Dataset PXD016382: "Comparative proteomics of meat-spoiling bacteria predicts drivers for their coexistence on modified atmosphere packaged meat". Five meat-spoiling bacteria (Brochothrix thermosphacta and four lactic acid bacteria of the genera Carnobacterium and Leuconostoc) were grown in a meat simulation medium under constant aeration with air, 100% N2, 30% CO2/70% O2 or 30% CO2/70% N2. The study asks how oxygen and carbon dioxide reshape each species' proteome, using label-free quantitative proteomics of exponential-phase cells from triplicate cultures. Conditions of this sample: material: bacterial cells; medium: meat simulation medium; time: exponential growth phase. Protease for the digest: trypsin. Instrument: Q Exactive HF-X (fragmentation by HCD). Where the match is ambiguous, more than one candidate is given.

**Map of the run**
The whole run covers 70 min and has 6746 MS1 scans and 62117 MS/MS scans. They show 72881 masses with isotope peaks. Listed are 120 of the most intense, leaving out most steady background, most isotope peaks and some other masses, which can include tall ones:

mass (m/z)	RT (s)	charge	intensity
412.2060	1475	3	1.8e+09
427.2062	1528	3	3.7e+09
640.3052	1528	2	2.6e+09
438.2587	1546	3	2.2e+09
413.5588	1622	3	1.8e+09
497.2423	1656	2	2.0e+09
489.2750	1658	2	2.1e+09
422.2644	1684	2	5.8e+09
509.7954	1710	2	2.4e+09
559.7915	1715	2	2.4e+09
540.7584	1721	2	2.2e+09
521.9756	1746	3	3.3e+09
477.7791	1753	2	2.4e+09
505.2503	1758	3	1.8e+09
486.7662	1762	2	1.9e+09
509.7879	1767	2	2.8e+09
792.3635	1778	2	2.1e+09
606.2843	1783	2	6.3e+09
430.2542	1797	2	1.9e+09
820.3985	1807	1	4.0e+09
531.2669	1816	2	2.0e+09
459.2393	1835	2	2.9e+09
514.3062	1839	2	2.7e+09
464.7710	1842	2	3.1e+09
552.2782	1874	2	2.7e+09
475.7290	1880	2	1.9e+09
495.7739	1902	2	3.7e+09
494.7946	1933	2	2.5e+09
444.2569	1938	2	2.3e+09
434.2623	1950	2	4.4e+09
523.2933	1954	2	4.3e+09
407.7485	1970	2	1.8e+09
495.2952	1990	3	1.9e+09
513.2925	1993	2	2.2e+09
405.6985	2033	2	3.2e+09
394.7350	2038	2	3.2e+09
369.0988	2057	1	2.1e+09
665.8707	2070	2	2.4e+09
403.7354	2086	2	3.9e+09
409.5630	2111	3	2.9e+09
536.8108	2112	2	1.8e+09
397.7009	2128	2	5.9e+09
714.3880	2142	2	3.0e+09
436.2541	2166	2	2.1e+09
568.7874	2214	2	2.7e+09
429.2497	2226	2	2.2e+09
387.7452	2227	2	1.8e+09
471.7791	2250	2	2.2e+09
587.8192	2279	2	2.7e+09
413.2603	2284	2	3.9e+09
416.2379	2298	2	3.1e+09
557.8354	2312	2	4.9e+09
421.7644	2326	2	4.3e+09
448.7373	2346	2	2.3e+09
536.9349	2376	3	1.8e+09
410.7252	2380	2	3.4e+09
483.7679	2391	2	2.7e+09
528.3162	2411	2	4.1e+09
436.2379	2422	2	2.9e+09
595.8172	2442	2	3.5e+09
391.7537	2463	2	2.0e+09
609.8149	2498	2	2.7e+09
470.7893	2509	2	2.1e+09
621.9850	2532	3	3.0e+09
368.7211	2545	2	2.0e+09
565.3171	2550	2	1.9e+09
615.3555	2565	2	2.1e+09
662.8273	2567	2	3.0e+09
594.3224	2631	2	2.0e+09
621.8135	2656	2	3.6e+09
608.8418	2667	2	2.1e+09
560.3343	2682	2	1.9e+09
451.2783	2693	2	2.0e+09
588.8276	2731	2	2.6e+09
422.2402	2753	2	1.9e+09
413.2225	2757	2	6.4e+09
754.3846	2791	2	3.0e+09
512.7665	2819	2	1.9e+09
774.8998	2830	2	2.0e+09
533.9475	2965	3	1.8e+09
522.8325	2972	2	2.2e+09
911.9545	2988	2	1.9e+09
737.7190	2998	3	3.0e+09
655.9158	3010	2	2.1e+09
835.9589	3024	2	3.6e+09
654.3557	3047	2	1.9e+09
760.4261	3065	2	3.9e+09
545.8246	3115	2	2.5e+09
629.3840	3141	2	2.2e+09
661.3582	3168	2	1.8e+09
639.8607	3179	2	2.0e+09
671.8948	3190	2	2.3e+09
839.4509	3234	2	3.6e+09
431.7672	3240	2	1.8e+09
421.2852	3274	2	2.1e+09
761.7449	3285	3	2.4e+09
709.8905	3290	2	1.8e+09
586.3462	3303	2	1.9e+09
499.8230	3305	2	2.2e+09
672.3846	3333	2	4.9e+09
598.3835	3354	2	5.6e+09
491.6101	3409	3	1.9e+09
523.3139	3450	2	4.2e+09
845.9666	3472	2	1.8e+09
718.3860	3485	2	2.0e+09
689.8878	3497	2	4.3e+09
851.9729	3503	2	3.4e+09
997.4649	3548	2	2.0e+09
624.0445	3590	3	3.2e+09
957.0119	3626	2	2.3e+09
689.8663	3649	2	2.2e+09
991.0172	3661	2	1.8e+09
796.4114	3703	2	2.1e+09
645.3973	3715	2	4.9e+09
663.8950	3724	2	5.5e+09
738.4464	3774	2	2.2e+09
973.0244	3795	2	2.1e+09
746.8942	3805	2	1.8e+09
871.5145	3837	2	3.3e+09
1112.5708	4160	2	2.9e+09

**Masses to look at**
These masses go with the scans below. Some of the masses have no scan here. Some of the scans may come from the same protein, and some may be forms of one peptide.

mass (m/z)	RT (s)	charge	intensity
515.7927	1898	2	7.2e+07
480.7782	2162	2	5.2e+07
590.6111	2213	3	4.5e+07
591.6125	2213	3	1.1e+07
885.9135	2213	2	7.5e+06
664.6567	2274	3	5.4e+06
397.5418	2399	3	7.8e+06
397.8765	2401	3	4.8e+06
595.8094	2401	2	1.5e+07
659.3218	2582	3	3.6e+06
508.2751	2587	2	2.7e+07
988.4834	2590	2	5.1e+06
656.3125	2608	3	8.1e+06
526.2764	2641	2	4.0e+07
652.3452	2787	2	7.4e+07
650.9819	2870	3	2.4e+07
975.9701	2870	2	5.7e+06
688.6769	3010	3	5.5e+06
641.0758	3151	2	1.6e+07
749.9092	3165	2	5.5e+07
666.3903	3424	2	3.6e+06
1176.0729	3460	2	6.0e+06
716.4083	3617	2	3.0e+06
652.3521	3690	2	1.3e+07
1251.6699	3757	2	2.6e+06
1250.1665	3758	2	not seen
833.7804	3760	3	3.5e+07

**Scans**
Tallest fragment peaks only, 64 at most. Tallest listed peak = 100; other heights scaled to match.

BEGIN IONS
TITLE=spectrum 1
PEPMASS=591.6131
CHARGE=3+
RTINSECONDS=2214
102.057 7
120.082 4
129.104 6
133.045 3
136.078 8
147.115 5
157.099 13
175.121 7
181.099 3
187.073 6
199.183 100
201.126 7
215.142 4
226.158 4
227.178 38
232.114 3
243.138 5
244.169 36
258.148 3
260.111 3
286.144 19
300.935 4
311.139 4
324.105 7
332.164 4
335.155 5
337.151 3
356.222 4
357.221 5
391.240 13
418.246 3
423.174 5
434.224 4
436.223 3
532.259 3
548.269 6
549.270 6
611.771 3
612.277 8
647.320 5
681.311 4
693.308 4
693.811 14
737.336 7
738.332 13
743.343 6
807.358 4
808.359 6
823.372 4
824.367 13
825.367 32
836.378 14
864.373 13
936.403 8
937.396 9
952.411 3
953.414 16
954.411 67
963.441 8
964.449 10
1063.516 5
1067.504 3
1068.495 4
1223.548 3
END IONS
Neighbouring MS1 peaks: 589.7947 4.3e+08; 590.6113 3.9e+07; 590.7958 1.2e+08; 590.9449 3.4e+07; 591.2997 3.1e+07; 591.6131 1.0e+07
Assignments:
| m/z | ion |
|---|---|
| 102.057 | imm E |
| 129.104 | a2 |
| 133.045 | imm C(cam) |
| 136.078 | imm Y |
| 147.115 | y1 |
| 157.099 | b2 |
| 258.148 | a3 |
| 286.144 | b3 |
| 418.246 | y3 |
| 611.771 | y11++ |
| 612.277 | y11++ 13C |
| 647.320 | y6 |
| 693.308 | y12++ |
| 693.811 | y12++ 13C |
| 807.358 | y7 |
| 808.359 | y7 13C |
| 864.373 | y8 |
| 963.441 | y9 |
| 964.449 | y9 13C |
Shortlist:
1. VGEVYC[Carbamidomethyl]VVGC[Carbamidomethyl]GGDRDK at M+3 | confident, 98%
Protein: UDP-N-acetylmuramoyl-L-alanyl-D-glutamate--2,6-diaminopimelate ligase (murE, A0A7Z8CWH6)

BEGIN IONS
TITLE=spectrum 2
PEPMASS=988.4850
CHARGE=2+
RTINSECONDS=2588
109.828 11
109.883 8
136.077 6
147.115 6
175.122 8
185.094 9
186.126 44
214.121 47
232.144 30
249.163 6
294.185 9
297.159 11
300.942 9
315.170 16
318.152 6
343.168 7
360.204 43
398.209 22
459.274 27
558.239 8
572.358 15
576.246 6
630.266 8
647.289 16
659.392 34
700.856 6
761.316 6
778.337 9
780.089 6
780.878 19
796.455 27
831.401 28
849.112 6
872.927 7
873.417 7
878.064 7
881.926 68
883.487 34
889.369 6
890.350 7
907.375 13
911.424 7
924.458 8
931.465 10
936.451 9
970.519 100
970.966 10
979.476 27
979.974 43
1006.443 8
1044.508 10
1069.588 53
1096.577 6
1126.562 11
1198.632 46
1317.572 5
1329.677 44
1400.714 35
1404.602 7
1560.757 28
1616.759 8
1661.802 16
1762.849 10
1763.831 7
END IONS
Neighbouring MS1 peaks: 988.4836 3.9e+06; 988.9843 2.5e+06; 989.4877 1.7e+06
Assignments:
| m/z | ion |
|---|---|
| 175.122 | y1 |
| 186.126 | a2 |
| 214.121 | b2 |
| 232.144 | y2 |
| 297.159 | b3-H2O |
| 315.170 | b3 |
| 360.204 | y3 |
| 398.209 | b4-H2O |
| 459.274 | y4 |
| 558.239 | b5-H2O |
| 572.358 | y5 |
| 576.246 | b5 |
| 630.266 | b6-NH3 |
| 647.289 | b6 |
| 659.392 | y6 |
| 700.856 | y13++ |
| 778.337 | b7 |
| 780.878 | y14++ |
| 796.455 | y7 |
| 831.401 | y15++ |
| 873.417 | y16-NH3++ |
| 881.926 | y16++ |
| 883.487 | y8 |
| 889.369 | b8-H2O |
| 890.350 | b8-NH3 |
| 907.375 | b8 |
| 931.465 | y17++ |
| 970.519 | y9 |
| 979.476 | prec-H2O++ |
| 979.974 | prec-NH3++ |
| 1006.443 | b9 |
| 1069.588 | y10 |
| 1198.632 | y11 |
| 1317.572 | b12 |
| 1329.677 | y12 |
| 1400.714 | y13 |
| 1404.602 | b13 |
| 1560.757 | y14 |
| 1616.759 | b15 |
| 1661.802 | y15 |
| 1762.849 | y16 |
Shortlist:
1. NVTTC[Carbamidomethyl]AMEVSSHSLVQGR | confident, 99%
Protein: UDP-N-acetylmuramoyl-L-alanyl-D-glutamate--2,6-diaminopimelate ligase (murE, A0A7Z8CWH6)

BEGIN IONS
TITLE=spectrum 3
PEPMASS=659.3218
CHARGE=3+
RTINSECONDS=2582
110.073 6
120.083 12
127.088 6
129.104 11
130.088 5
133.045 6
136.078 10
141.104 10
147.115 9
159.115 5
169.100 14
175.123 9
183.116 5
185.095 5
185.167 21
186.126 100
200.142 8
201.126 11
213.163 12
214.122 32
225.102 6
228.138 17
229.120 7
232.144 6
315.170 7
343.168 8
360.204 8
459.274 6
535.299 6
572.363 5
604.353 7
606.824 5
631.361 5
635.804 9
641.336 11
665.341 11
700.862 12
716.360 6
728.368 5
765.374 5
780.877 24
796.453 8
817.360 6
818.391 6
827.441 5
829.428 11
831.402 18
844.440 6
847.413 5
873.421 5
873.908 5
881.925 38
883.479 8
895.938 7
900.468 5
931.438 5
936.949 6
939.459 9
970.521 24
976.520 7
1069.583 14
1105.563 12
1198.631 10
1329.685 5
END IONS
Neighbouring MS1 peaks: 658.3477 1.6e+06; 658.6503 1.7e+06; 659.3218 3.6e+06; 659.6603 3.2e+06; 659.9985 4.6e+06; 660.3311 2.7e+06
Same neutral mass as scan 2, in a different charge state and at about the same time. Shared peaks include scan 2's y9, y10, y11, y12, y13++, y14++, y15++ and y16++.
Assignments:
| m/z | ion |
|---|---|
| 110.073 | imm H |
| 133.045 | imm C(cam) |
| 175.123 | y1 |
| 183.116 | internal-VT-H2O |
| 185.167 | internal-LV-CO |
| 186.126 | a2 |
| 200.142 | internal-VQ-CO |
| 201.126 | internal-VT |
| 213.163 | internal-LV |
| 214.122 | b2 |
| 225.102 | internal-SH |
| 228.138 | internal-VQ |
| 229.120 | internal-EV |
| 232.144 | y2 |
| 315.170 | b3 |
| 360.204 | y3 |
| 459.274 | y4 |
| 535.299 | y10++ |
| 572.363 | y5 |
| 665.341 | y12++ |
| 700.862 | y13++ |
| 780.877 | y14++ |
| 796.453 | y7 |
| 831.402 | y15++ |
| 873.421 | y16-NH3++ |
| 881.925 | y16++ |
| 883.479 | y8 |
| 970.521 | y9 |
| 1069.583 | y10 |
| 1198.631 | y11 |
| 1329.685 | y12 |
Shortlist:
1. NVTTC[Carbamidomethyl]AMEVSSHSLVQGR | probable, 90%
Protein: UDP-N-acetylmuramoyl-L-alanyl-D-glutamate--2,6-diaminopimelate ligase (murE, A0A7Z8CWH6)

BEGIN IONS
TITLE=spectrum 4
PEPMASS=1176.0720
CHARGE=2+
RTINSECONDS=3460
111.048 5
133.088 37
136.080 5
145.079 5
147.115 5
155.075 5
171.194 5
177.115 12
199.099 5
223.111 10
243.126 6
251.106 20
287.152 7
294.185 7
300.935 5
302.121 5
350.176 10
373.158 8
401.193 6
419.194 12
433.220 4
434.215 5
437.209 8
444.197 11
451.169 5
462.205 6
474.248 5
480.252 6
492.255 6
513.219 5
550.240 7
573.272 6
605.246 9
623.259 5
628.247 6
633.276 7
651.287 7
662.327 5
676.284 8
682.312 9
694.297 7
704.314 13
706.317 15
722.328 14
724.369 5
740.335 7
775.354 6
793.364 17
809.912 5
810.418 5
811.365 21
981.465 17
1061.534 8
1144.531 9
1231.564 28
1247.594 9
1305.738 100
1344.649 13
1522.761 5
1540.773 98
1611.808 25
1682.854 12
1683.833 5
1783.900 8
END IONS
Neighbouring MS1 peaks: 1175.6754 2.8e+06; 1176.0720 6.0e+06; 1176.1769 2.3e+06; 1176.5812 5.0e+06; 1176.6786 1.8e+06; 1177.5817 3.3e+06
Assignments:
| m/z | ion |
|---|---|
| 136.080 | imm Y |
| 147.115 | y1 |
| 223.111 | a2 |
| 251.106 | b2 |
| 294.185 | y2 |
| 350.176 | b3 |
| 419.194 | b4-H2O |
| 437.209 | b4 |
| 480.252 | y4 |
| 550.240 | b5-H2O |
| 651.287 | b6-H2O |
| 682.312 | y6 |
| 722.328 | b7-H2O |
| 740.335 | b7 |
| 793.364 | b8-H2O |
| 981.465 | y9 |
| 1144.531 | y10 |
| 1231.564 | y11 |
| 1344.649 | y12 |
| 1611.808 | y15 |
| 1682.854 | y16 |
| 1783.900 | y17 |
Shortlist:
1. SYVSMTAAPVISYGIESDADFK | confident, 99%
Protein: UDP-N-acetylmuramoyl-L-alanyl-D-glutamate--2,6-diaminopimelate ligase (murE, A0A7Z8CWH6)

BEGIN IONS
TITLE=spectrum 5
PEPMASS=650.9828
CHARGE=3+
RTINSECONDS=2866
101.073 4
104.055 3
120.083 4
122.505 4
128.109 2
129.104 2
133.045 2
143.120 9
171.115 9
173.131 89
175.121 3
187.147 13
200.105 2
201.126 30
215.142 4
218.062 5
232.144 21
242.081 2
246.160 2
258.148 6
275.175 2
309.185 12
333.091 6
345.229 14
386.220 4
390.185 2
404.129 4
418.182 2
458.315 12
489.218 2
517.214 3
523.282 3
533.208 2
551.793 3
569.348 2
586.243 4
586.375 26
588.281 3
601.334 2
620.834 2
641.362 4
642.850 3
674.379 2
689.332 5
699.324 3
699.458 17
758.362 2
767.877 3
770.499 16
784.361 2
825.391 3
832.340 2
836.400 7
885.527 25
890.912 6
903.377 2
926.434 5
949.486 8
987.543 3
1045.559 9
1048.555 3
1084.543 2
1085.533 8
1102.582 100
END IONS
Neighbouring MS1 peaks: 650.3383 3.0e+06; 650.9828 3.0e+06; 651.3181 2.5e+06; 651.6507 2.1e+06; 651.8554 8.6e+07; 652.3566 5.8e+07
Assignments:
| m/z | ion |
|---|---|
| 104.055 | imm M |
| 120.083 | imm F |
| 143.120 | a2 |
| 171.115 | b2 |
| 175.121 | y1 |
| 386.220 | y3 |
| 588.281 | y5 |
| 689.332 | y6 |
| 767.877 | y13++ |
| 825.391 | y14++ |
| 836.400 | y7 |
| 890.912 | y15++ |
| 903.377 | b8 |
| 926.434 | y16++ |
| 949.486 | y8 |
| 1048.555 | y9 |
Shortlist:
1. VAMDYADHVIFTSDNPR | probable, 90%
Protein: UDP-N-acetylmuramoyl-L-alanyl-D-glutamate--2,6-diaminopimelate ligase (murE, A0A7Z8CWH6)
Likely co-fragmented peptide: TVGC[Carbamidomethyl]DAIQIIGR (2+), giving b2 201.126, y2 232.144, b3 258.148, y3 345.229, b4 418.182, y4 458.315, b5 533.208, y5 586.375, y6 699.458, y7 770.499, y8 885.527, y9 1045.559, y10 1102.582

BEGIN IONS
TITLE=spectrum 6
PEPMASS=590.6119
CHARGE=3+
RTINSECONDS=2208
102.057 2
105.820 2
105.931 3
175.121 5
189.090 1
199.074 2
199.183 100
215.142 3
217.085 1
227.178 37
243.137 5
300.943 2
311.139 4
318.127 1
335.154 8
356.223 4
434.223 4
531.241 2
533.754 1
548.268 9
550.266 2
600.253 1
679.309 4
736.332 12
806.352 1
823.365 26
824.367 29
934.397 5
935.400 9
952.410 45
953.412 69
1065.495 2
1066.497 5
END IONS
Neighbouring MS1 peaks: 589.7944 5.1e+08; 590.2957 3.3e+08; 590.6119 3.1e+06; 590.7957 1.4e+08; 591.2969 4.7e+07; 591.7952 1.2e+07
Assignments:
| m/z | ion |
|---|---|
| 548.268 | b5 |
Shortlist:
1. VGEVYC[Carbamidomethyl]VVGC[Carbamidomethyl]GGDRDK | possible, 60%
Protein: UDP-N-acetylmuramoyl-L-alanyl-D-glutamate--2,6-diaminopimelate ligase (murE, A0A7Z8CWH6), if the peptide is right

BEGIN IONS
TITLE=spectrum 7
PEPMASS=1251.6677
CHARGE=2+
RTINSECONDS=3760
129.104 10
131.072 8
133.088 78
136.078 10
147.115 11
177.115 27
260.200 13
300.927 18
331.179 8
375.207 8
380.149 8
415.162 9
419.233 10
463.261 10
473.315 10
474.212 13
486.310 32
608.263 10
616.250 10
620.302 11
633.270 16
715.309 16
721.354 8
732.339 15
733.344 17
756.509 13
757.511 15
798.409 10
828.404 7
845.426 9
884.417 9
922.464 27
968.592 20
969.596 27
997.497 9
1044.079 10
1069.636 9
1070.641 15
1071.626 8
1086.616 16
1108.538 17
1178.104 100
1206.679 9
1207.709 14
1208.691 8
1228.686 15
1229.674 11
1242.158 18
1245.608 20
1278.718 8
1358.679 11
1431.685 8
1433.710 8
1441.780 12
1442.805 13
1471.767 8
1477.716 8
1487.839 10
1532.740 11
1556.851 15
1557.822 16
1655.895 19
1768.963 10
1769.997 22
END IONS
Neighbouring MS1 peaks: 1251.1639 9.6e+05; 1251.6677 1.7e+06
Assignments:
| m/z | ion |
|---|---|
| 129.104 | y1-H2O |
| 136.078 | imm Y |
| 147.115 | y1 |
| 260.200 | y2 |
| 415.162 | b4 |
| 473.315 | y4 |
| 616.250 | b6-NH3 |
| 633.270 | b6 |
| 715.309 | b7-NH3 |
| 732.339 | b7 |
| 733.344 | b7 13C |
| 756.509 | y7 |
| 757.511 | y7 13C |
| 828.404 | b8-NH3 |
| 845.426 | b8 |
| 968.592 | y9 |
| 969.596 | y9 13C |
| 1069.636 | y10 |
| 1070.641 | y10 13C |
Shortlist:
1. GNQDFAVIVDYAHTPDGLLNVLK at M+3 | confident, 98%
Protein: UDP-N-acetylmuramoyl-L-alanyl-D-glutamate--2,6-diaminopimelate ligase (murE, A0A7Z8CWH6)

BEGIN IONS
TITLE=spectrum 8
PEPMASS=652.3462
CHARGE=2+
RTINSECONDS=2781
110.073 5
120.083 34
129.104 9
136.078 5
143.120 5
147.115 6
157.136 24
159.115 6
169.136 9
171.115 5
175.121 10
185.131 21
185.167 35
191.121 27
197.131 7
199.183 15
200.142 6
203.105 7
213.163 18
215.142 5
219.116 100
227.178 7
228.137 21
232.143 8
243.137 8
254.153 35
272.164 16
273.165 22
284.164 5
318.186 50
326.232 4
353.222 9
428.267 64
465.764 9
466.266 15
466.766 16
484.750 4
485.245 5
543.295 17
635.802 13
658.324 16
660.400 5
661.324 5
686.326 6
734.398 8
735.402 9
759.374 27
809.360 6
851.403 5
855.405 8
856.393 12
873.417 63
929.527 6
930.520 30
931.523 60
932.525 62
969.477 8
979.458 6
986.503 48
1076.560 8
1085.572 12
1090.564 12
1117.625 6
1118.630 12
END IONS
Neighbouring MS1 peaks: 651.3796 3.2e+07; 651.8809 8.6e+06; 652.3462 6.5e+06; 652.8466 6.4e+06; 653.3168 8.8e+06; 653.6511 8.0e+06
Assignments:
| m/z | ion |
|---|---|
| 120.083 | imm F |
| 143.120 | internal-AV-CO |
| 169.136 | internal-PV-CO |
| 171.115 | internal-AV |
| 175.121 | y1 |
| 185.167 | internal-VL-CO |
| 191.121 | a2 |
| 197.131 | internal-PV |
| 200.142 | internal-LN-CO |
| 213.163 | internal-VL |
| 219.116 | b2 |
| 228.137 | internal-LN |
| 232.143 | y2 |
| 254.153 | internal-PVG |
| 318.186 | b3 |
| 428.267 | y4 |
| 484.750 | y9-H2O++ |
| 485.245 | y9-NH3++ |
| 543.295 | y5 |
| 658.324 | y6 |
| 759.374 | y7 |
| 855.405 | y8-H2O |
| 856.393 | y8-NH3 |
| 873.417 | y8 |
| 969.477 | y9-NH3 |
| 986.503 | y9 |
| 1085.572 | y10 |
Shortlist:
1. FAVLNTDDPVGR | confident, 99%
Protein: UDP-N-acetylmuramoyl-L-alanyl-D-glutamate--2,6-diaminopimelate ligase (murE, A0A7Z8CWH6)

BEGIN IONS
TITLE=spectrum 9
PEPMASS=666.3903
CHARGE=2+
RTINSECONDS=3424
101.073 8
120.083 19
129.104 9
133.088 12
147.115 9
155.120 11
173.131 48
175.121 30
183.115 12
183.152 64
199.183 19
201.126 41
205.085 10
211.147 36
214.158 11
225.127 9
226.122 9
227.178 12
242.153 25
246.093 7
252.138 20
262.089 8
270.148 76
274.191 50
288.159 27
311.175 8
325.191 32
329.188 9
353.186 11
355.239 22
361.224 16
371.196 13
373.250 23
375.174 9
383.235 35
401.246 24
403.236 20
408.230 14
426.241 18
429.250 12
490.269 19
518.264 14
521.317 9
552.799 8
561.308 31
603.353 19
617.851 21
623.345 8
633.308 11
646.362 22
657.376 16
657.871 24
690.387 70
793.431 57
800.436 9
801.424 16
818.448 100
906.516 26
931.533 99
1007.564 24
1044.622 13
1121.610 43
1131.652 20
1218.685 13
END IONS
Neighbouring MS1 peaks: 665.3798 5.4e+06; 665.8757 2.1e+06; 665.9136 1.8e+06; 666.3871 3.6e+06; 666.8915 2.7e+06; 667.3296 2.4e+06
Assignments:
| m/z | ion |
|---|---|
| 101.073 | imm Q |
| 173.131 | a2 |
| 175.121 | y1 |
| 183.115 | b2-H2O |
| 199.183 | internal-II-CO |
| 201.126 | b2 |
| 214.158 | internal-IQ-CO |
| 227.178 | internal-II |
| 242.153 | internal-IQ |
| 270.148 | b3-H2O |
| 274.191 | y2 |
| 288.159 | b3 |
| 311.175 | internal-IQS-H2O |
| 329.188 | internal-IQS |
| 355.239 | internal-IIQ |
| 361.224 | y3 |
| 373.250 | a4 |
| 383.235 | b4-H2O |
| 401.246 | b4 |
| 490.269 | y4 |
| 603.353 | y5 |
| 657.871 | prec-NH3++ |
| 690.387 | y6 |
| 800.436 | y7-H2O |
| 801.424 | y7-NH3 |
| 818.448 | y7 |
| 931.533 | y8 |
| 1044.622 | y9 |
| 1131.652 | y10 |
| 1218.685 | y11 |
Shortlist:
1. LSSIIQSLESVR | confident, 99%
Protein: UDP-N-acetylmuramoyl-L-alanyl-D-glutamate--2,6-diaminopimelate ligase (murE, A0A7Z8CWH6)

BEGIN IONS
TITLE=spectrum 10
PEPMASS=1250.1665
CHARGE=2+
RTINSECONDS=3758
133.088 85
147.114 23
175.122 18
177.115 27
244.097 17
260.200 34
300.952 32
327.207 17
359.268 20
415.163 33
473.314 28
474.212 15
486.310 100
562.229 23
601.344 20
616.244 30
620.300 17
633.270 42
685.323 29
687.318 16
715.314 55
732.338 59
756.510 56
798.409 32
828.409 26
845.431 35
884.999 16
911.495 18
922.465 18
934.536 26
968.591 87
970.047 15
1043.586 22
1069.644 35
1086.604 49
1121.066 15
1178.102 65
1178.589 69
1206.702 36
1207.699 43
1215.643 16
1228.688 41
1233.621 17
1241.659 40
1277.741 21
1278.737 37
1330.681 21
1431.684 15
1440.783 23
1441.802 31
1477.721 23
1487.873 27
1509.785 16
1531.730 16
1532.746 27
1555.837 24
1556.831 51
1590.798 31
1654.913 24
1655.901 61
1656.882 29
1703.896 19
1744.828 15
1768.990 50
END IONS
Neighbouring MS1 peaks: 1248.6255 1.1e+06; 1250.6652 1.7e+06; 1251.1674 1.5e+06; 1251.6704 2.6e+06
Assignments:
| m/z | ion |
|---|---|
| 147.114 | y1 |
| 260.200 | y2 |
| 327.207 | internal-LNV |
| 359.268 | y3 |
| 415.163 | b4 |
| 473.314 | y4 |
| 562.229 | b5 |
| 616.244 | b6-NH3 |
| 633.270 | b6 |
| 715.314 | b7-NH3 |
| 732.338 | b7 |
| 756.510 | y7 |
| 828.409 | b8-NH3 |
| 845.431 | b8 |
| 968.591 | y9 |
| 1069.644 | y10 |
| 1206.702 | y11 |
| 1207.699 | y11 13C |
| 1241.659 | prec-NH3++ |
| 1277.741 | y12 |
| 1440.783 | y13 |
| 1531.730 | b14 |
| 1532.746 | b14 13C |
| 1555.837 | y14 |
| 1654.913 | y15 |
Shortlist:
1. GNQDFAVIVDYAHTPDGLLNVLK | confident, 99%
Protein: UDP-N-acetylmuramoyl-L-alanyl-D-glutamate--2,6-diaminopimelate ligase (murE, A0A7Z8CWH6)

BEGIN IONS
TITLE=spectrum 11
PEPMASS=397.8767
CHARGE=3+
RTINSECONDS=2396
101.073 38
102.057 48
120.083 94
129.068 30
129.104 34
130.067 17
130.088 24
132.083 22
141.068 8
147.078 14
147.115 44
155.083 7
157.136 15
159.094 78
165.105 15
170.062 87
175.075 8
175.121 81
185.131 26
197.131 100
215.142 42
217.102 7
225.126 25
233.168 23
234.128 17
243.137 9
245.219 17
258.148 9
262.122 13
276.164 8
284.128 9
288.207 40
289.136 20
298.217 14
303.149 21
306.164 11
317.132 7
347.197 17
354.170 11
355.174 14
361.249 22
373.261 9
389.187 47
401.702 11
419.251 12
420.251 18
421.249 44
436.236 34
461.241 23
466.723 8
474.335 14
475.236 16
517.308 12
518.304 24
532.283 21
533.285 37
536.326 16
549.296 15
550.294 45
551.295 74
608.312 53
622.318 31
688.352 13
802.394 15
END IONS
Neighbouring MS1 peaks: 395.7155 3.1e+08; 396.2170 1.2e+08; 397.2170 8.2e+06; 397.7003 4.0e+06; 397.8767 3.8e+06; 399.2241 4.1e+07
Assignments:
| m/z | ion |
|---|---|
| 101.073 | a2 |
| 102.057 | imm E |
| 120.083 | imm F |
| 129.068 | b2 |
| 129.104 | y1-H2O |
| 130.088 | y1-NH3 |
| 147.115 | y1 |
| 401.702 | y7++ |
| 466.723 | y8-NH3++ |
| 475.236 | y8++ |
| 688.352 | y6 |
| 802.394 | y7 |
Shortlist:
1. GALFNGHEFAK at M+1 | probable, 85%
Protein: UDP-N-acetylmuramoyl-L-alanyl-D-glutamate--2,6-diaminopimelate ligase (murE, A0A7Z8CWH6)

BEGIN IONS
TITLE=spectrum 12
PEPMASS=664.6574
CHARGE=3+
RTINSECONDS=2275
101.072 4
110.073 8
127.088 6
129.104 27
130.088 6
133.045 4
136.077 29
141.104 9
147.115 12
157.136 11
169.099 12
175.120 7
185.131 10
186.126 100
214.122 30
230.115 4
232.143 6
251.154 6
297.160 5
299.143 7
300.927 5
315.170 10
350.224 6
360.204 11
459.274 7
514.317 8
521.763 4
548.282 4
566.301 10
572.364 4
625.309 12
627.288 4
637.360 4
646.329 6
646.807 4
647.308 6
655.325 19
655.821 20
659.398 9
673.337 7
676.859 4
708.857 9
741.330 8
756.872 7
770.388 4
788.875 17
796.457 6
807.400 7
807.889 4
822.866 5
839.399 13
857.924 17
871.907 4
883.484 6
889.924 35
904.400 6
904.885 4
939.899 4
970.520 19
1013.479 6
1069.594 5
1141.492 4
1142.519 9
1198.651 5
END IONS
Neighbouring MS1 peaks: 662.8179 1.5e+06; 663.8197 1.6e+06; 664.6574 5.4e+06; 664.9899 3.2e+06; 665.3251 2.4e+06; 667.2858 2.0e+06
Against scan 2, the neutral mass is about 15.99 Da heavier. The peaks in common include that scan's y3, y4, y5, y6, y7, y8, y9 and y10. Moved by the same mass, divided by the ion's charge: scan 2's y13++ to 708.857, y14++ to 788.875, y15++ to 839.399, y16++ to 889.924.
Assignments:
| m/z | ion |
|---|---|
| 101.072 | imm Q |
| 110.073 | imm H |
| 133.045 | imm C(cam) |
| 175.120 | y1 |
| 186.126 | a2 |
| 214.122 | b2 |
| 232.143 | y2 |
| 297.160 | b3-H2O |
| 315.170 | b3 |
| 360.204 | y3 |
| 459.274 | y4 |
| 572.364 | y5 |
| 659.398 | y6 |
| 673.337 | y12++ |
| 676.859 | y13-CH4SO++ |
| 708.857 | y13++ |
| 756.872 | y14-CH4SO++ |
| 788.875 | y14++ |
| 796.457 | y7 |
| 807.400 | y15-CH4SO++ |
| 839.399 | y15++ |
| 857.924 | y16-CH4SO++ |
| 871.907 | b16-H2O++ |
| 883.484 | y8 |
| 889.924 | y16++ |
| 970.520 | y9 |
| 1069.594 | y10 |
Shortlist:
1. NVTTC[Carbamidomethyl]AM[Oxidation]EVSSHSLVQGR | confident, 99%
Protein: UDP-N-acetylmuramoyl-L-alanyl-D-glutamate--2,6-diaminopimelate ligase (murE, A0A7Z8CWH6)

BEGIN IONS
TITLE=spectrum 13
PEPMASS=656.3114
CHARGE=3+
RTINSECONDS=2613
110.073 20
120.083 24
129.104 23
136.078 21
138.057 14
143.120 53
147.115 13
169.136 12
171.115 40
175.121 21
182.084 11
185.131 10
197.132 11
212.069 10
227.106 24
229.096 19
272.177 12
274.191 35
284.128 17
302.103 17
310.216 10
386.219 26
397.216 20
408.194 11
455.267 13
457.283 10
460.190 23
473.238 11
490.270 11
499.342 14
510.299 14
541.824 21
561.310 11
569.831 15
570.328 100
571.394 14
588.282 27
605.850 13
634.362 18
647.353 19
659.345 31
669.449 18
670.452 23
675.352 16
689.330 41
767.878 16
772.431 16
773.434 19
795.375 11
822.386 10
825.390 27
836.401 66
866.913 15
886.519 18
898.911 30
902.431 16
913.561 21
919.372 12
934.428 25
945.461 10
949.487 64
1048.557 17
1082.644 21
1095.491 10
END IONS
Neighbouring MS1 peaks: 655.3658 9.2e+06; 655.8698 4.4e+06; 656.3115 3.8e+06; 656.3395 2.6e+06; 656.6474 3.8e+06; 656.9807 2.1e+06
Compared with scan 5, the neutral mass is about 15.99 Da heavier. Recurring here: that scan's y3, y5, y6, y7, y8, y9, y13++ and y14++. Moved by the same mass, divided by the ion's charge: that scan's b8 to 919.372, y15++ to 898.911, y16++ to 934.428.
Assignments:
| m/z | ion |
|---|---|
| 110.073 | imm H |
| 120.083 | imm F |
| 136.078 | imm Y |
| 143.120 | a2 |
| 171.115 | b2 |
| 175.121 | y1 |
| 272.177 | y2 |
| 386.219 | y3 |
| 460.190 | b8++ |
| 588.282 | y5 |
| 689.330 | y6 |
| 767.878 | y13++ |
| 825.390 | y14++ |
| 836.401 | y7 |
| 866.913 | y15-CH4SO++ |
| 898.911 | y15++ |
| 902.431 | y16-CH4SO++ |
| 919.372 | b8 |
| 934.428 | y16++ |
| 949.487 | y8 |
| 1048.557 | y9 |
Shortlist:
1. VAM[Oxidation]DYADHVIFTSDNPR | confident, 99%
Protein: UDP-N-acetylmuramoyl-L-alanyl-D-glutamate--2,6-diaminopimelate ligase (murE, A0A7Z8CWH6)

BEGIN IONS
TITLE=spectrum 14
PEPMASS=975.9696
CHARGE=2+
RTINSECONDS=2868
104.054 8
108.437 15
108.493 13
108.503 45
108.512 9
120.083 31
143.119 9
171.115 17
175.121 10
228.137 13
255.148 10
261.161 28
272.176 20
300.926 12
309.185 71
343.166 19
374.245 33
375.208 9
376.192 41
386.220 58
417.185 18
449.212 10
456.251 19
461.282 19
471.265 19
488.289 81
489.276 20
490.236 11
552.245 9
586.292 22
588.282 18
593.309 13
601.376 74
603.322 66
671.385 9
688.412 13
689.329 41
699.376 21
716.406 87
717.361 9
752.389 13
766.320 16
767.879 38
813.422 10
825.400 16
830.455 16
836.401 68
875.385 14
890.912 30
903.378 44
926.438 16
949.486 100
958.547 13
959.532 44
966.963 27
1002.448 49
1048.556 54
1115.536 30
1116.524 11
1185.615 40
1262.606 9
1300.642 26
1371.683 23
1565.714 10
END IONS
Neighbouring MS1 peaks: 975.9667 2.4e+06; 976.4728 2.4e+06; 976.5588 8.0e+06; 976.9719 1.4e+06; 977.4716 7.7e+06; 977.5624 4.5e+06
The same neutral mass as scan 5, at another charge and at about the same time. The peaks in common include that scan's y6, y7, y8, y9, y13++, y14++, y15++ and y16++.
Assignments:
| m/z | ion |
|---|---|
| 104.054 | imm M |
| 120.083 | imm F |
| 143.119 | a2 |
| 171.115 | b2 |
| 175.121 | y1 |
| 255.148 | y2-NH3 |
| 261.161 | internal-IF |
| 272.176 | y2 |
| 386.220 | y3 |
| 417.185 | b4 |
| 461.282 | internal-VIFT |
| 588.282 | y5 |
| 593.309 | y10++ |
| 689.329 | y6 |
| 766.320 | b7 |
| 767.879 | y13++ |
| 825.400 | y14++ |
| 836.401 | y7 |
| 875.385 | a8 |
| 890.912 | y15++ |
| 903.378 | b8 |
| 926.438 | y16++ |
| 949.486 | y8 |
| 966.963 | prec-H2O++ |
| 1002.448 | b9 |
| 1048.556 | y9 |
| 1115.536 | b10 |
| 1185.615 | y10 |
| 1262.606 | b11 |
| 1300.642 | y11 |
| 1371.683 | y12 |
| 1565.714 | b14 |
Shortlist:
1. VAMDYADHVIFTSDNPR | confident, 99%
Protein: UDP-N-acetylmuramoyl-L-alanyl-D-glutamate--2,6-diaminopimelate ligase (murE, A0A7Z8CWH6)

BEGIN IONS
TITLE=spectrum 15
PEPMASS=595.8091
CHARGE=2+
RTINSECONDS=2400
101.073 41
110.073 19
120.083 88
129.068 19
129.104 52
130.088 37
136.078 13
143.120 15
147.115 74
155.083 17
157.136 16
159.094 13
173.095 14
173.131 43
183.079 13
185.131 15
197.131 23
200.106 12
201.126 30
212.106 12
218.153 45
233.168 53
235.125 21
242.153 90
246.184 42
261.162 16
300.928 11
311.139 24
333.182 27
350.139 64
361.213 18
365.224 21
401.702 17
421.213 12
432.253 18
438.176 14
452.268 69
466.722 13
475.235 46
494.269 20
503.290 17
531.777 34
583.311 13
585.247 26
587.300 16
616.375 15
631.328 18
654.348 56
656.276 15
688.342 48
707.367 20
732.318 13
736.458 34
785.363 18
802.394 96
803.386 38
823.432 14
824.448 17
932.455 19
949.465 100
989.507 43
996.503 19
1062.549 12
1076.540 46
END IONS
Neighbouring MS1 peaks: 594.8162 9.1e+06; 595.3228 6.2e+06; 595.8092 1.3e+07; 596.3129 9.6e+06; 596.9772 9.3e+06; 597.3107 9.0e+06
Assignments:
| m/z | ion |
|---|---|
| 101.073 | a2 |
| 110.073 | imm H |
| 120.083 | imm F |
| 129.068 | b2 |
| 129.104 | y1-H2O |
| 130.088 | y1-NH3 |
| 147.115 | y1 |
| 157.136 | internal-AL-CO |
| 185.131 | internal-AL |
| 201.126 | y2-NH3 |
| 218.153 | y2 |
| 233.168 | internal-LF-CO |
| 242.153 | b3 |
| 261.162 | internal-LF |
| 365.224 | y3 |
| 401.702 | y7++ |
| 438.176 | internal-NGHE |
| 466.722 | y8-NH3++ |
| 475.235 | y8++ |
| 494.269 | y4 |
| 531.777 | y9++ |
| 587.300 | prec-NH3++ |
| 631.328 | y5 |
| 785.363 | y7-NH3 |
| 802.394 | y7 |
| 949.465 | y8 |
| 1062.549 | y9 |
Shortlist:
1. GALFNGHEFAK | confident, 99%
Protein: UDP-N-acetylmuramoyl-L-alanyl-D-glutamate--2,6-diaminopimelate ligase (murE, A0A7Z8CWH6)
Likely co-fragmented peptide: LSGDEALAVADK (2+), giving y3 333.182, y4 432.253, y5 503.290, y6 616.375

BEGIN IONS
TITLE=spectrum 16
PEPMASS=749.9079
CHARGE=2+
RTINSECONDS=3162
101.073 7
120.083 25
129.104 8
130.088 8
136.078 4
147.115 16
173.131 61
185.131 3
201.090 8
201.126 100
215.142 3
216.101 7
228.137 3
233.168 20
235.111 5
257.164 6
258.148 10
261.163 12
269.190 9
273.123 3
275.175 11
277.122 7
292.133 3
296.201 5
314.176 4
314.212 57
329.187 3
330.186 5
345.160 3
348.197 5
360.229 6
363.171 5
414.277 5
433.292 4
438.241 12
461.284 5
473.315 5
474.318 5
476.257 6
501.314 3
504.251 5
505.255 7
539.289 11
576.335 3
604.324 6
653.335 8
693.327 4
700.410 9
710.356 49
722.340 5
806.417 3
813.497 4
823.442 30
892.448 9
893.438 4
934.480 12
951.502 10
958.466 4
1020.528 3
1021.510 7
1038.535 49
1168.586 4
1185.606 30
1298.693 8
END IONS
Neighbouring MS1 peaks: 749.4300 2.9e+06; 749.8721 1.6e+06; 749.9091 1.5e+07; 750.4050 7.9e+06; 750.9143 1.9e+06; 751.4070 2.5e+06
Assignments:
| m/z | ion |
|---|---|
| 101.073 | imm Q |
| 120.083 | imm F |
| 129.104 | y1-H2O |
| 130.088 | y1-NH3 |
| 136.078 | imm Y |
| 147.115 | y1 |
| 173.131 | a2 |
| 201.126 | b2 |
| 216.101 | internal-SQ |
| 233.168 | internal-LF-CO |
| 235.111 | internal-FS |
| 257.164 | y2-H2O |
| 258.148 | y2-NH3 |
| 261.163 | internal-LF |
| 273.123 | internal-GNT |
| 275.175 | y2 |
| 292.133 | internal-YQ |
| 296.201 | b3-H2O |
| 314.212 | b3 |
| 329.187 | internal-SQL |
| 330.186 | internal-LFS-H2O |
| 345.160 | internal-FSQ-H2O |
| 348.197 | internal-LFS |
| 363.171 | internal-FSQ |
| 438.241 | y3 |
| 461.284 | b4 |
| 476.257 | y8++ |
| 539.289 | y4 |
| 653.335 | y5 |
| 693.327 | y6-NH3 |
| 710.356 | y6 |
| 806.417 | y7-NH3 |
| 823.442 | y7 |
| 934.480 | y8-NH3 |
| 951.502 | y8 |
| 1020.528 | y9-H2O |
| 1021.510 | y9-NH3 |
| 1038.535 | y9 |
| 1168.586 | y10-NH3 |
| 1185.606 | y10 |
| 1298.693 | y11 |
Shortlist:
1. SLLFSQLGNTYQK | confident, 99%
Protein: UDP-N-acetylmuramoyl-L-alanyl-D-glutamate--2,6-diaminopimelate ligase (murE, A0A7Z8CWH6)

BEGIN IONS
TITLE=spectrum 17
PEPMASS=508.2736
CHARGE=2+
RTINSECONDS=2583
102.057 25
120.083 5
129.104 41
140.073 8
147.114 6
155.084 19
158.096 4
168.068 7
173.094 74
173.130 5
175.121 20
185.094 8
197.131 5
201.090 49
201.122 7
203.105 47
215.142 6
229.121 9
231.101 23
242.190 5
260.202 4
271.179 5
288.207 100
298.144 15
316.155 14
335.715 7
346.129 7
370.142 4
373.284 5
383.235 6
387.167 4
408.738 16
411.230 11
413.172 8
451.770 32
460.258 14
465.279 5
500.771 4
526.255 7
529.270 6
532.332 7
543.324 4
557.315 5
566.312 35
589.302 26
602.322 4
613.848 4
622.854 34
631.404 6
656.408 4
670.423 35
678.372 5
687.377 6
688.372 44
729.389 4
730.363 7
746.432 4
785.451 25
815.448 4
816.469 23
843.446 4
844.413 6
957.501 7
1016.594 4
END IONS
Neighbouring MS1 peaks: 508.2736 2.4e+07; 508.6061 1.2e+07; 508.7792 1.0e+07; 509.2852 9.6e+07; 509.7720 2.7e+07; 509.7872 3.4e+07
Assignments:
| m/z | ion |
|---|---|
| 102.057 | imm E |
| 129.104 | y1-H2O |
| 147.114 | y1 |
| 203.105 | a2 |
| 231.101 | b2 |
| 242.190 | y2-H2O |
| 260.202 | y2 |
| 335.715 | y6++ |
| 346.129 | b3 |
| 373.284 | y3 |
| 670.423 | y6 |
| 785.451 | y7 |
Shortlist:
1. TEDPAEILK | probable, 90%
Protein: UDP-N-acetylmuramoyl-L-alanyl-D-glutamate--2,6-diaminopimelate ligase (murE, A0A7Z8CWH6)

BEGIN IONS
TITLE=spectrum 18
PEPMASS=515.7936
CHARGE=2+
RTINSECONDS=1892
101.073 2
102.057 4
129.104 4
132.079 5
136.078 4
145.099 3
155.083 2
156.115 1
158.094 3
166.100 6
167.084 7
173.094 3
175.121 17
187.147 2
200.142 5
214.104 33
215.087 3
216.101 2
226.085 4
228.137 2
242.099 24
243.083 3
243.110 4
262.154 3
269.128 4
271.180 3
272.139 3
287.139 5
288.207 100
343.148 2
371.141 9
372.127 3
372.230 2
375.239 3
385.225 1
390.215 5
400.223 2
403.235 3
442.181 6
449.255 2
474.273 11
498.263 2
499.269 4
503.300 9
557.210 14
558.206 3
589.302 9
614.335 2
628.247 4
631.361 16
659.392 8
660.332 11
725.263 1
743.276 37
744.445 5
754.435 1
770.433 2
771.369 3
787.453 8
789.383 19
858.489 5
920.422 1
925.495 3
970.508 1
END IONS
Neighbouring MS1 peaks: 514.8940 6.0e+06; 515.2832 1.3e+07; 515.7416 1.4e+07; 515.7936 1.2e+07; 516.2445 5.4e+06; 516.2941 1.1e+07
Assignments:
| m/z | ion |
|---|---|
| 101.073 | imm Q |
| 145.099 | a2 |
| 155.083 | b2-H2O |
| 158.094 | y1-NH3 |
| 173.094 | b2 |
| 175.121 | y1 |
| 269.128 | b3-H2O |
| 272.139 | y2-NH3 |
| 287.139 | b3 |
| 372.230 | a4 |
| 390.215 | y3 |
| 400.223 | b4 |
| 503.300 | y4 |
| 614.335 | y5-NH3 |
| 631.361 | y5 |
| 744.445 | y6 |
| 858.489 | y7 |
Shortlist:
1. ATNIQITNR | confident, 99%
Protein: UDP-N-acetylmuramoyl-L-alanyl-D-glutamate--2,6-diaminopimelate ligase (murE, A0A7Z8CWH6)

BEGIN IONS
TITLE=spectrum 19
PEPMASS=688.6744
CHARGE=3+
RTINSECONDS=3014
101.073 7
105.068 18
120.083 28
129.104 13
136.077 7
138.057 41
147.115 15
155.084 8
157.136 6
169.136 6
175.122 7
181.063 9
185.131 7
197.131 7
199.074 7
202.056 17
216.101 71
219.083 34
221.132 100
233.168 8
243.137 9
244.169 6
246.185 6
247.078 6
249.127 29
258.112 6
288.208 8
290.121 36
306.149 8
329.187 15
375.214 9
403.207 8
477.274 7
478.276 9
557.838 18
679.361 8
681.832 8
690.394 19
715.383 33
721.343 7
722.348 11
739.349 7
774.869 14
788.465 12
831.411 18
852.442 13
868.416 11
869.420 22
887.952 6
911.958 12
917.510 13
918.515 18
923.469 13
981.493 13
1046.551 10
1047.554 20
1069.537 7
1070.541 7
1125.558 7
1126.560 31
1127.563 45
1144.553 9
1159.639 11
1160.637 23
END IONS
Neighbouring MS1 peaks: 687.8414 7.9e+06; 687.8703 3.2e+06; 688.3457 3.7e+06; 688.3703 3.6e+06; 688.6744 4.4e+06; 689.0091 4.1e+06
Assignments:
| m/z | ion |
|---|---|
| 120.083 | imm F |
| 136.077 | imm Y |
| 155.084 | b2-CH4SO |
| 175.122 | y1 |
| 219.083 | b2 |
| 258.112 | internal-ADA |
| 288.208 | y2 |
| 290.121 | b3 |
| 375.214 | a4 |
| 403.207 | b4 |
| 681.832 | y11++ |
| 715.383 | y6 |
| 739.349 | y12++ |
| 774.869 | y13++ |
| 831.411 | y14++ |
| 852.442 | y7 |
| 887.952 | y15++ |
| 923.469 | y16++ |
| 981.493 | y8 |
| 1144.553 | y9 |
Shortlist:
1. AM[Oxidation]AILADAFYEHPSNELR | confident, 99%
Protein: UDP-N-acetylmuramoyl-L-alanyl-D-glutamate--2,6-diaminopimelate ligase (murE, A0A7Z8CWH6)

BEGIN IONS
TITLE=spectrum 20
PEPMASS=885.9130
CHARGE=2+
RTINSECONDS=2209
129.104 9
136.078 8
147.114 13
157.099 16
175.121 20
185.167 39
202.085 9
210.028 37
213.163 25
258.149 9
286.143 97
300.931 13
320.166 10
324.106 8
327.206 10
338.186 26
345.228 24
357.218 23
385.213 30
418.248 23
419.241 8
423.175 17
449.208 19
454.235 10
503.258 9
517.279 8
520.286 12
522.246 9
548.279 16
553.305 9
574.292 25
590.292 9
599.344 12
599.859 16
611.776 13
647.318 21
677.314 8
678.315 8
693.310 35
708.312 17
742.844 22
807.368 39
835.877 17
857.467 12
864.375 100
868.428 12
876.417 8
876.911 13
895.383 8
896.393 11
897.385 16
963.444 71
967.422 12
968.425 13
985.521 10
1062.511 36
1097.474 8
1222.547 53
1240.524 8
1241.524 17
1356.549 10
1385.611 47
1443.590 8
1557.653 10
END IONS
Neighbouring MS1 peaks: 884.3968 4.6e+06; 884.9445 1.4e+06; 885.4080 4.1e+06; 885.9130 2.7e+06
Assignments:
| m/z | ion |
|---|---|
| 129.104 | a2 |
| 136.078 | imm Y |
| 147.114 | y1 |
| 157.099 | b2 |
| 258.149 | a3 |
| 286.143 | b3 |
| 324.106 | internal-YC[Carbamidomethyl] |
| 357.218 | a4 |
| 385.213 | b4 |
| 418.248 | y3 |
| 423.175 | internal-VYC[Carbamidomethyl] |
| 449.208 | internal-GEVY |
| 520.286 | a5 |
| 522.246 | internal-VYC[Carbamidomethyl]V |
| 548.279 | b5 |
| 590.292 | y5 |
| 611.776 | y11++ |
| 647.318 | y6 |
| 693.310 | y12++ |
| 708.312 | b6 |
| 742.844 | y13++ |
| 835.877 | y15++ |
| 864.375 | y8 |
| 963.444 | y9 |
| 1062.511 | y10 |
| 1222.547 | y11 |
| 1385.611 | y12 |
Shortlist:
1. VGEVYC[Carbamidomethyl]VVGC[Carbamidomethyl]GGDRDK at M+1 | confident, 99%
Protein: UDP-N-acetylmuramoyl-L-alanyl-D-glutamate--2,6-diaminopimelate ligase (murE, A0A7Z8CWH6)

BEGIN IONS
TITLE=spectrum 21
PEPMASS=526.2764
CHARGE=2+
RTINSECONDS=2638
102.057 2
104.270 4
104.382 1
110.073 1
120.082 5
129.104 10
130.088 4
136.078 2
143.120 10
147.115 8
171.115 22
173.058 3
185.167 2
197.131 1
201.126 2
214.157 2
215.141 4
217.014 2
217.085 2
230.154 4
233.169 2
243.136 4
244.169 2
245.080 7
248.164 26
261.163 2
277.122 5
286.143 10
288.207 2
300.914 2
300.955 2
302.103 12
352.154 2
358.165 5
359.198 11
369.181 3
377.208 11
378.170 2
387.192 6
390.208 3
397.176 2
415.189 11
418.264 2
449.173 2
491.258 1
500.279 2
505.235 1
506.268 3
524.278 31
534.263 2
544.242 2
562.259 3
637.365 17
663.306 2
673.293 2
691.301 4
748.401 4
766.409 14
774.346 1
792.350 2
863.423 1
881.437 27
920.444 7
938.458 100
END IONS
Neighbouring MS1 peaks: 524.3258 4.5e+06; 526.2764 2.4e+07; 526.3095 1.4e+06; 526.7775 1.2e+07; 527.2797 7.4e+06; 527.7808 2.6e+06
Assignments:
| m/z | ion |
|---|---|
| 102.057 | imm E |
| 120.082 | imm F |
| 129.104 | y1-H2O |
| 130.088 | y1-NH3 |
| 143.120 | a2 |
| 147.115 | y1 |
| 171.115 | b2 |
| 173.058 | internal-GD |
| 215.141 | internal-EI-CO |
| 217.085 | internal-DE-CO |
| 230.154 | y2-H2O |
| 233.169 | internal-IF-CO |
| 243.136 | internal-EI |
| 245.080 | internal-DE |
| 248.164 | y2 |
| 261.163 | internal-IF |
| 277.122 | internal-FE |
| 286.143 | b3 |
| 302.103 | internal-GDE |
| 358.165 | internal-DEI |
| 359.198 | y3-H2O |
| 377.208 | y3 |
| 378.170 | internal-FET |
| 387.192 | a4 |
| 390.208 | internal-EIF |
| 397.176 | b4-H2O |
| 415.189 | b4 |
| 491.258 | internal-IFET |
| 505.235 | internal-DEIF |
| 506.268 | y4-H2O |
| 524.278 | y4 |
| 637.365 | y5 |
| 748.401 | y6-H2O |
| 766.409 | y6 |
| 863.423 | y7-H2O |
| 881.437 | y7 |
| 920.444 | y8-H2O |
| 938.458 | y8 |
Shortlist:
1. IGDEIFETK | confident, 99%
Protein: UDP-N-acetylmuramoyl-L-alanyl-D-glutamate--2,6-diaminopimelate ligase (murE, A0A7Z8CWH6)

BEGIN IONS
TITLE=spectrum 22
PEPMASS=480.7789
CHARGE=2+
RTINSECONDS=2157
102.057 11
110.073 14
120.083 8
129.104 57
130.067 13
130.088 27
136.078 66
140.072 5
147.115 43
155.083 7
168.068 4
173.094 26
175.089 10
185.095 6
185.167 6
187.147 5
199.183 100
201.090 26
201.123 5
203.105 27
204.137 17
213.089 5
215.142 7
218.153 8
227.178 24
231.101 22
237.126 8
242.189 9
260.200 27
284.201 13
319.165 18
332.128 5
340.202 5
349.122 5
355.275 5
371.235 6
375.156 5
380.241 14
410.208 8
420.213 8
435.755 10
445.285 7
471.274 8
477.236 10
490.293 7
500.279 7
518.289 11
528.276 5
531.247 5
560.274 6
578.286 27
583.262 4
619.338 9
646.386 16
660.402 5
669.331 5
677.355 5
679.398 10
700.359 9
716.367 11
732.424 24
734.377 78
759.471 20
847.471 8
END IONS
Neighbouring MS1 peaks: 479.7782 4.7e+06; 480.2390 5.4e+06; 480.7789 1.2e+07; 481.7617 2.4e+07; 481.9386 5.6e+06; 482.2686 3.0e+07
Assignments:
| m/z | ion |
|---|---|
| 129.104 | y1-H2O |
| 130.088 | y1-NH3 |
| 147.115 | y1 |
| 199.183 | a2 |
| 204.137 | y2 |
| 227.178 | b2 |
| 284.201 | b3 |
| 319.165 | y3 |
| 371.235 | internal-IGVT |
| 375.156 | internal-TGTN[Deamidated] |
| 420.213 | y4 |
| 477.236 | y5 |
| 560.274 | y6-H2O |
| 578.286 | y6 |
| 677.355 | y7 |
| 716.367 | y8-H2O |
| 734.377 | y8 |
| 847.471 | y9 |
Shortlist:
1. LIGVTGTN[Deamidated]GK | probable, 90%
2. IIGVTGTN[Deamidated]GK | unlikely, 5%
Protein: UDP-N-acetylmuramoyl-L-alanyl-D-glutamate--2,6-diaminopimelate ligase (murE, A0A7Z8CWH6)

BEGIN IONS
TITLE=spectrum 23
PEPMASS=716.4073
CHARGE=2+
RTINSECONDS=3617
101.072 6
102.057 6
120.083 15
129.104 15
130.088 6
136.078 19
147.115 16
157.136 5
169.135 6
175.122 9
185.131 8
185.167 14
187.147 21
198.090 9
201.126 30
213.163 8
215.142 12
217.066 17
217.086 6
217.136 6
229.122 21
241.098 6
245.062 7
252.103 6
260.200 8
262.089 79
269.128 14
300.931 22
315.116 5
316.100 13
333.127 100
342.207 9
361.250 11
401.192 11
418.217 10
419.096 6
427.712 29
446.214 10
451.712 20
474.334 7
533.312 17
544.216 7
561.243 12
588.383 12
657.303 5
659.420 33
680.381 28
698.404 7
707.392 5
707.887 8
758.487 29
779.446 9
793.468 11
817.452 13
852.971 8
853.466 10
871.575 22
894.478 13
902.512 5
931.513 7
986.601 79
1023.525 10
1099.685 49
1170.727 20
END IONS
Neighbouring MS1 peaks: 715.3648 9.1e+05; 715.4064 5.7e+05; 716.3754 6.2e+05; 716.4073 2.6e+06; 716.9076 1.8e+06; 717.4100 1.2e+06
Assignments:
| m/z | ion |
|---|---|
| 129.104 | y1-H2O |
| 130.088 | y1-NH3 |
| 147.115 | y1 |
| 157.136 | internal-AI-CO |
| 185.131 | internal-AI |
| 185.167 | internal-LV-CO |
| 187.147 | internal-LT-CO |
| 198.090 | b2-CH4SO |
| 201.126 | internal-ID-CO |
| 213.163 | internal-LV |
| 215.142 | internal-LT |
| 229.122 | internal-ID |
| 245.062 | b2-NH3 |
| 260.200 | y2 |
| 262.089 | b2 |
| 269.128 | b3-CH4SO |
| 315.116 | b3-H2O |
| 316.100 | b3-NH3 |
| 333.127 | b3 |
| 342.207 | internal-IDL |
| 361.250 | y3 |
| 418.217 | a4 |
| 446.214 | b4 |
| 474.334 | y4 |
| 544.216 | b5-NH3 |
| 561.243 | b5 |
| 588.383 | y5 |
| 657.303 | b6-NH3 |
| 659.420 | y6 |
| 707.887 | prec-NH3++ |
| 758.487 | y7 |
| 871.575 | y8 |
| 894.478 | b9-CH4SO |
| 986.601 | y9 |
| 1099.685 | y10 |
| 1170.727 | y11 |
Shortlist:
1. M[Oxidation]NAIDLVANLTLK | confident, 99%
Protein: UDP-N-acetylmuramoyl-L-alanyl-D-glutamate--2,6-diaminopimelate ligase (murE, A0A7Z8CWH6)

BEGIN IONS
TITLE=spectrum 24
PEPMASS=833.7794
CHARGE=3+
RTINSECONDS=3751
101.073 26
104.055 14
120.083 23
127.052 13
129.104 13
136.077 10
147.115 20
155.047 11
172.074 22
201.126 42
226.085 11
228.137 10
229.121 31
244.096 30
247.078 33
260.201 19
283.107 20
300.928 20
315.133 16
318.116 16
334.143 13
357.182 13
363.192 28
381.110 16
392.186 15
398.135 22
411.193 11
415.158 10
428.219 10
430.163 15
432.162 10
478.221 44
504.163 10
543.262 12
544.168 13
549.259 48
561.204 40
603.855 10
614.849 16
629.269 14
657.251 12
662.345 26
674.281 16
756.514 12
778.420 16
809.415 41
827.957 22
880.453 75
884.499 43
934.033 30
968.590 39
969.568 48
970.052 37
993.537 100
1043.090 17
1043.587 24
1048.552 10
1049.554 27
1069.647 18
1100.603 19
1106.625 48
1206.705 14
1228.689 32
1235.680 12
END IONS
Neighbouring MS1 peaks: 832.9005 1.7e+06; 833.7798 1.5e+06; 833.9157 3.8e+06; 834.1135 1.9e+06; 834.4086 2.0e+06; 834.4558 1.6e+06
Same neutral mass as scan 10, at another charge and at about the same time. Shared peaks include that scan's y1, y2, y7, y9, y10 and y11.
Assignments:
| m/z | ion |
|---|---|
| 101.073 | imm Q |
| 120.083 | imm F |
| 129.104 | y1-H2O |
| 136.077 | imm Y |
| 147.115 | y1 |
| 155.047 | b2-NH3 |
| 172.074 | b2 |
| 260.201 | y2 |
| 283.107 | b3-NH3 |
| 334.143 | internal-DFA |
| 398.135 | b4-NH3 |
| 603.855 | y11++ |
| 756.514 | y7 |
| 778.420 | y14++ |
| 827.957 | y15++ |
| 884.499 | y16++ |
| 934.033 | y17++ |
| 968.590 | y9 |
| 1043.090 | y19++ |
| 1043.587 | y19++ 13C |
| 1069.647 | y10 |
| 1100.603 | y20++ |
| 1206.705 | y11 |
Shortlist:
1. GNQDFAVIVDYAHTPDGLLNVLK | confident, 99%
Protein: UDP-N-acetylmuramoyl-L-alanyl-D-glutamate--2,6-diaminopimelate ligase (murE, A0A7Z8CWH6)

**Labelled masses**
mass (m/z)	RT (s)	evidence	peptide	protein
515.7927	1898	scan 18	ATNIQITNR	murE
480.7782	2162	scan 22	LIGVTGTN[Deamidated]GK	murE
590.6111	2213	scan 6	VGEVYC[Carbamidomethyl]VVGC[Carbamidomethyl]GGDRDK (uncertain)	murE, if the peptide is right
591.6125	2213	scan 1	VGEVYC[Carbamidomethyl]VVGC[Carbamidomethyl]GGDRDK at M+3	murE
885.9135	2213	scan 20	VGEVYC[Carbamidomethyl]VVGC[Carbamidomethyl]GGDRDK at M+1	murE
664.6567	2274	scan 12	NVTTC[Carbamidomethyl]AM[Oxidation]EVSSHSLVQGR	murE
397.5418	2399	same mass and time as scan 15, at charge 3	GALFNGHEFAK	murE
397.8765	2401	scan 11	GALFNGHEFAK at M+1	murE
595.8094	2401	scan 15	GALFNGHEFAK	murE
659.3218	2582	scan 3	NVTTC[Carbamidomethyl]AMEVSSHSLVQGR	murE
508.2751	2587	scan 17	TEDPAEILK	murE
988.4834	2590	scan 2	NVTTC[Carbamidomethyl]AMEVSSHSLVQGR	murE
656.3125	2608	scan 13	VAM[Oxidation]DYADHVIFTSDNPR	murE
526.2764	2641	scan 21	IGDEIFETK	murE
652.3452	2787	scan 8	FAVLNTDDPVGR	murE
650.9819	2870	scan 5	VAMDYADHVIFTSDNPR	murE
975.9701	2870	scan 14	VAMDYADHVIFTSDNPR	murE
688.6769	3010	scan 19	AM[Oxidation]AILADAFYEHPSNELR	murE
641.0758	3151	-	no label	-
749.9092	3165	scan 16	SLLFSQLGNTYQK	murE
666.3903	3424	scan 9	LSSIIQSLESVR	murE
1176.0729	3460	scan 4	SYVSMTAAPVISYGIESDADFK	murE
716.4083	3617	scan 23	M[Oxidation]NAIDLVANLTLK	murE
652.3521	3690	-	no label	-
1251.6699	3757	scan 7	GNQDFAVIVDYAHTPDGLLNVLK at M+3	murE
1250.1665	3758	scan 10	GNQDFAVIVDYAHTPDGLLNVLK	murE
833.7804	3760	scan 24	GNQDFAVIVDYAHTPDGLLNVLK	murE

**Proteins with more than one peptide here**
- Scans 1, 2, 3, 4, 5, 7, 8, 9, 10, 11, 12, 13, 14, 15, 16, 17, 18, 19, 20, 21, 22, 23 and 24: 15 peptides of UDP-N-acetylmuramoyl-L-alanyl-D-glutamate--2,6-diaminopimelate ligase (murE, A0A7Z8CWH6). These scans cover residues 1-13, 46-56, 87-114, 142-150, 170-187, 220-232, 237-279, 321-332, 343-365, 372-387 and 396-421 of its 491 residues. Scan 6 may belong here too.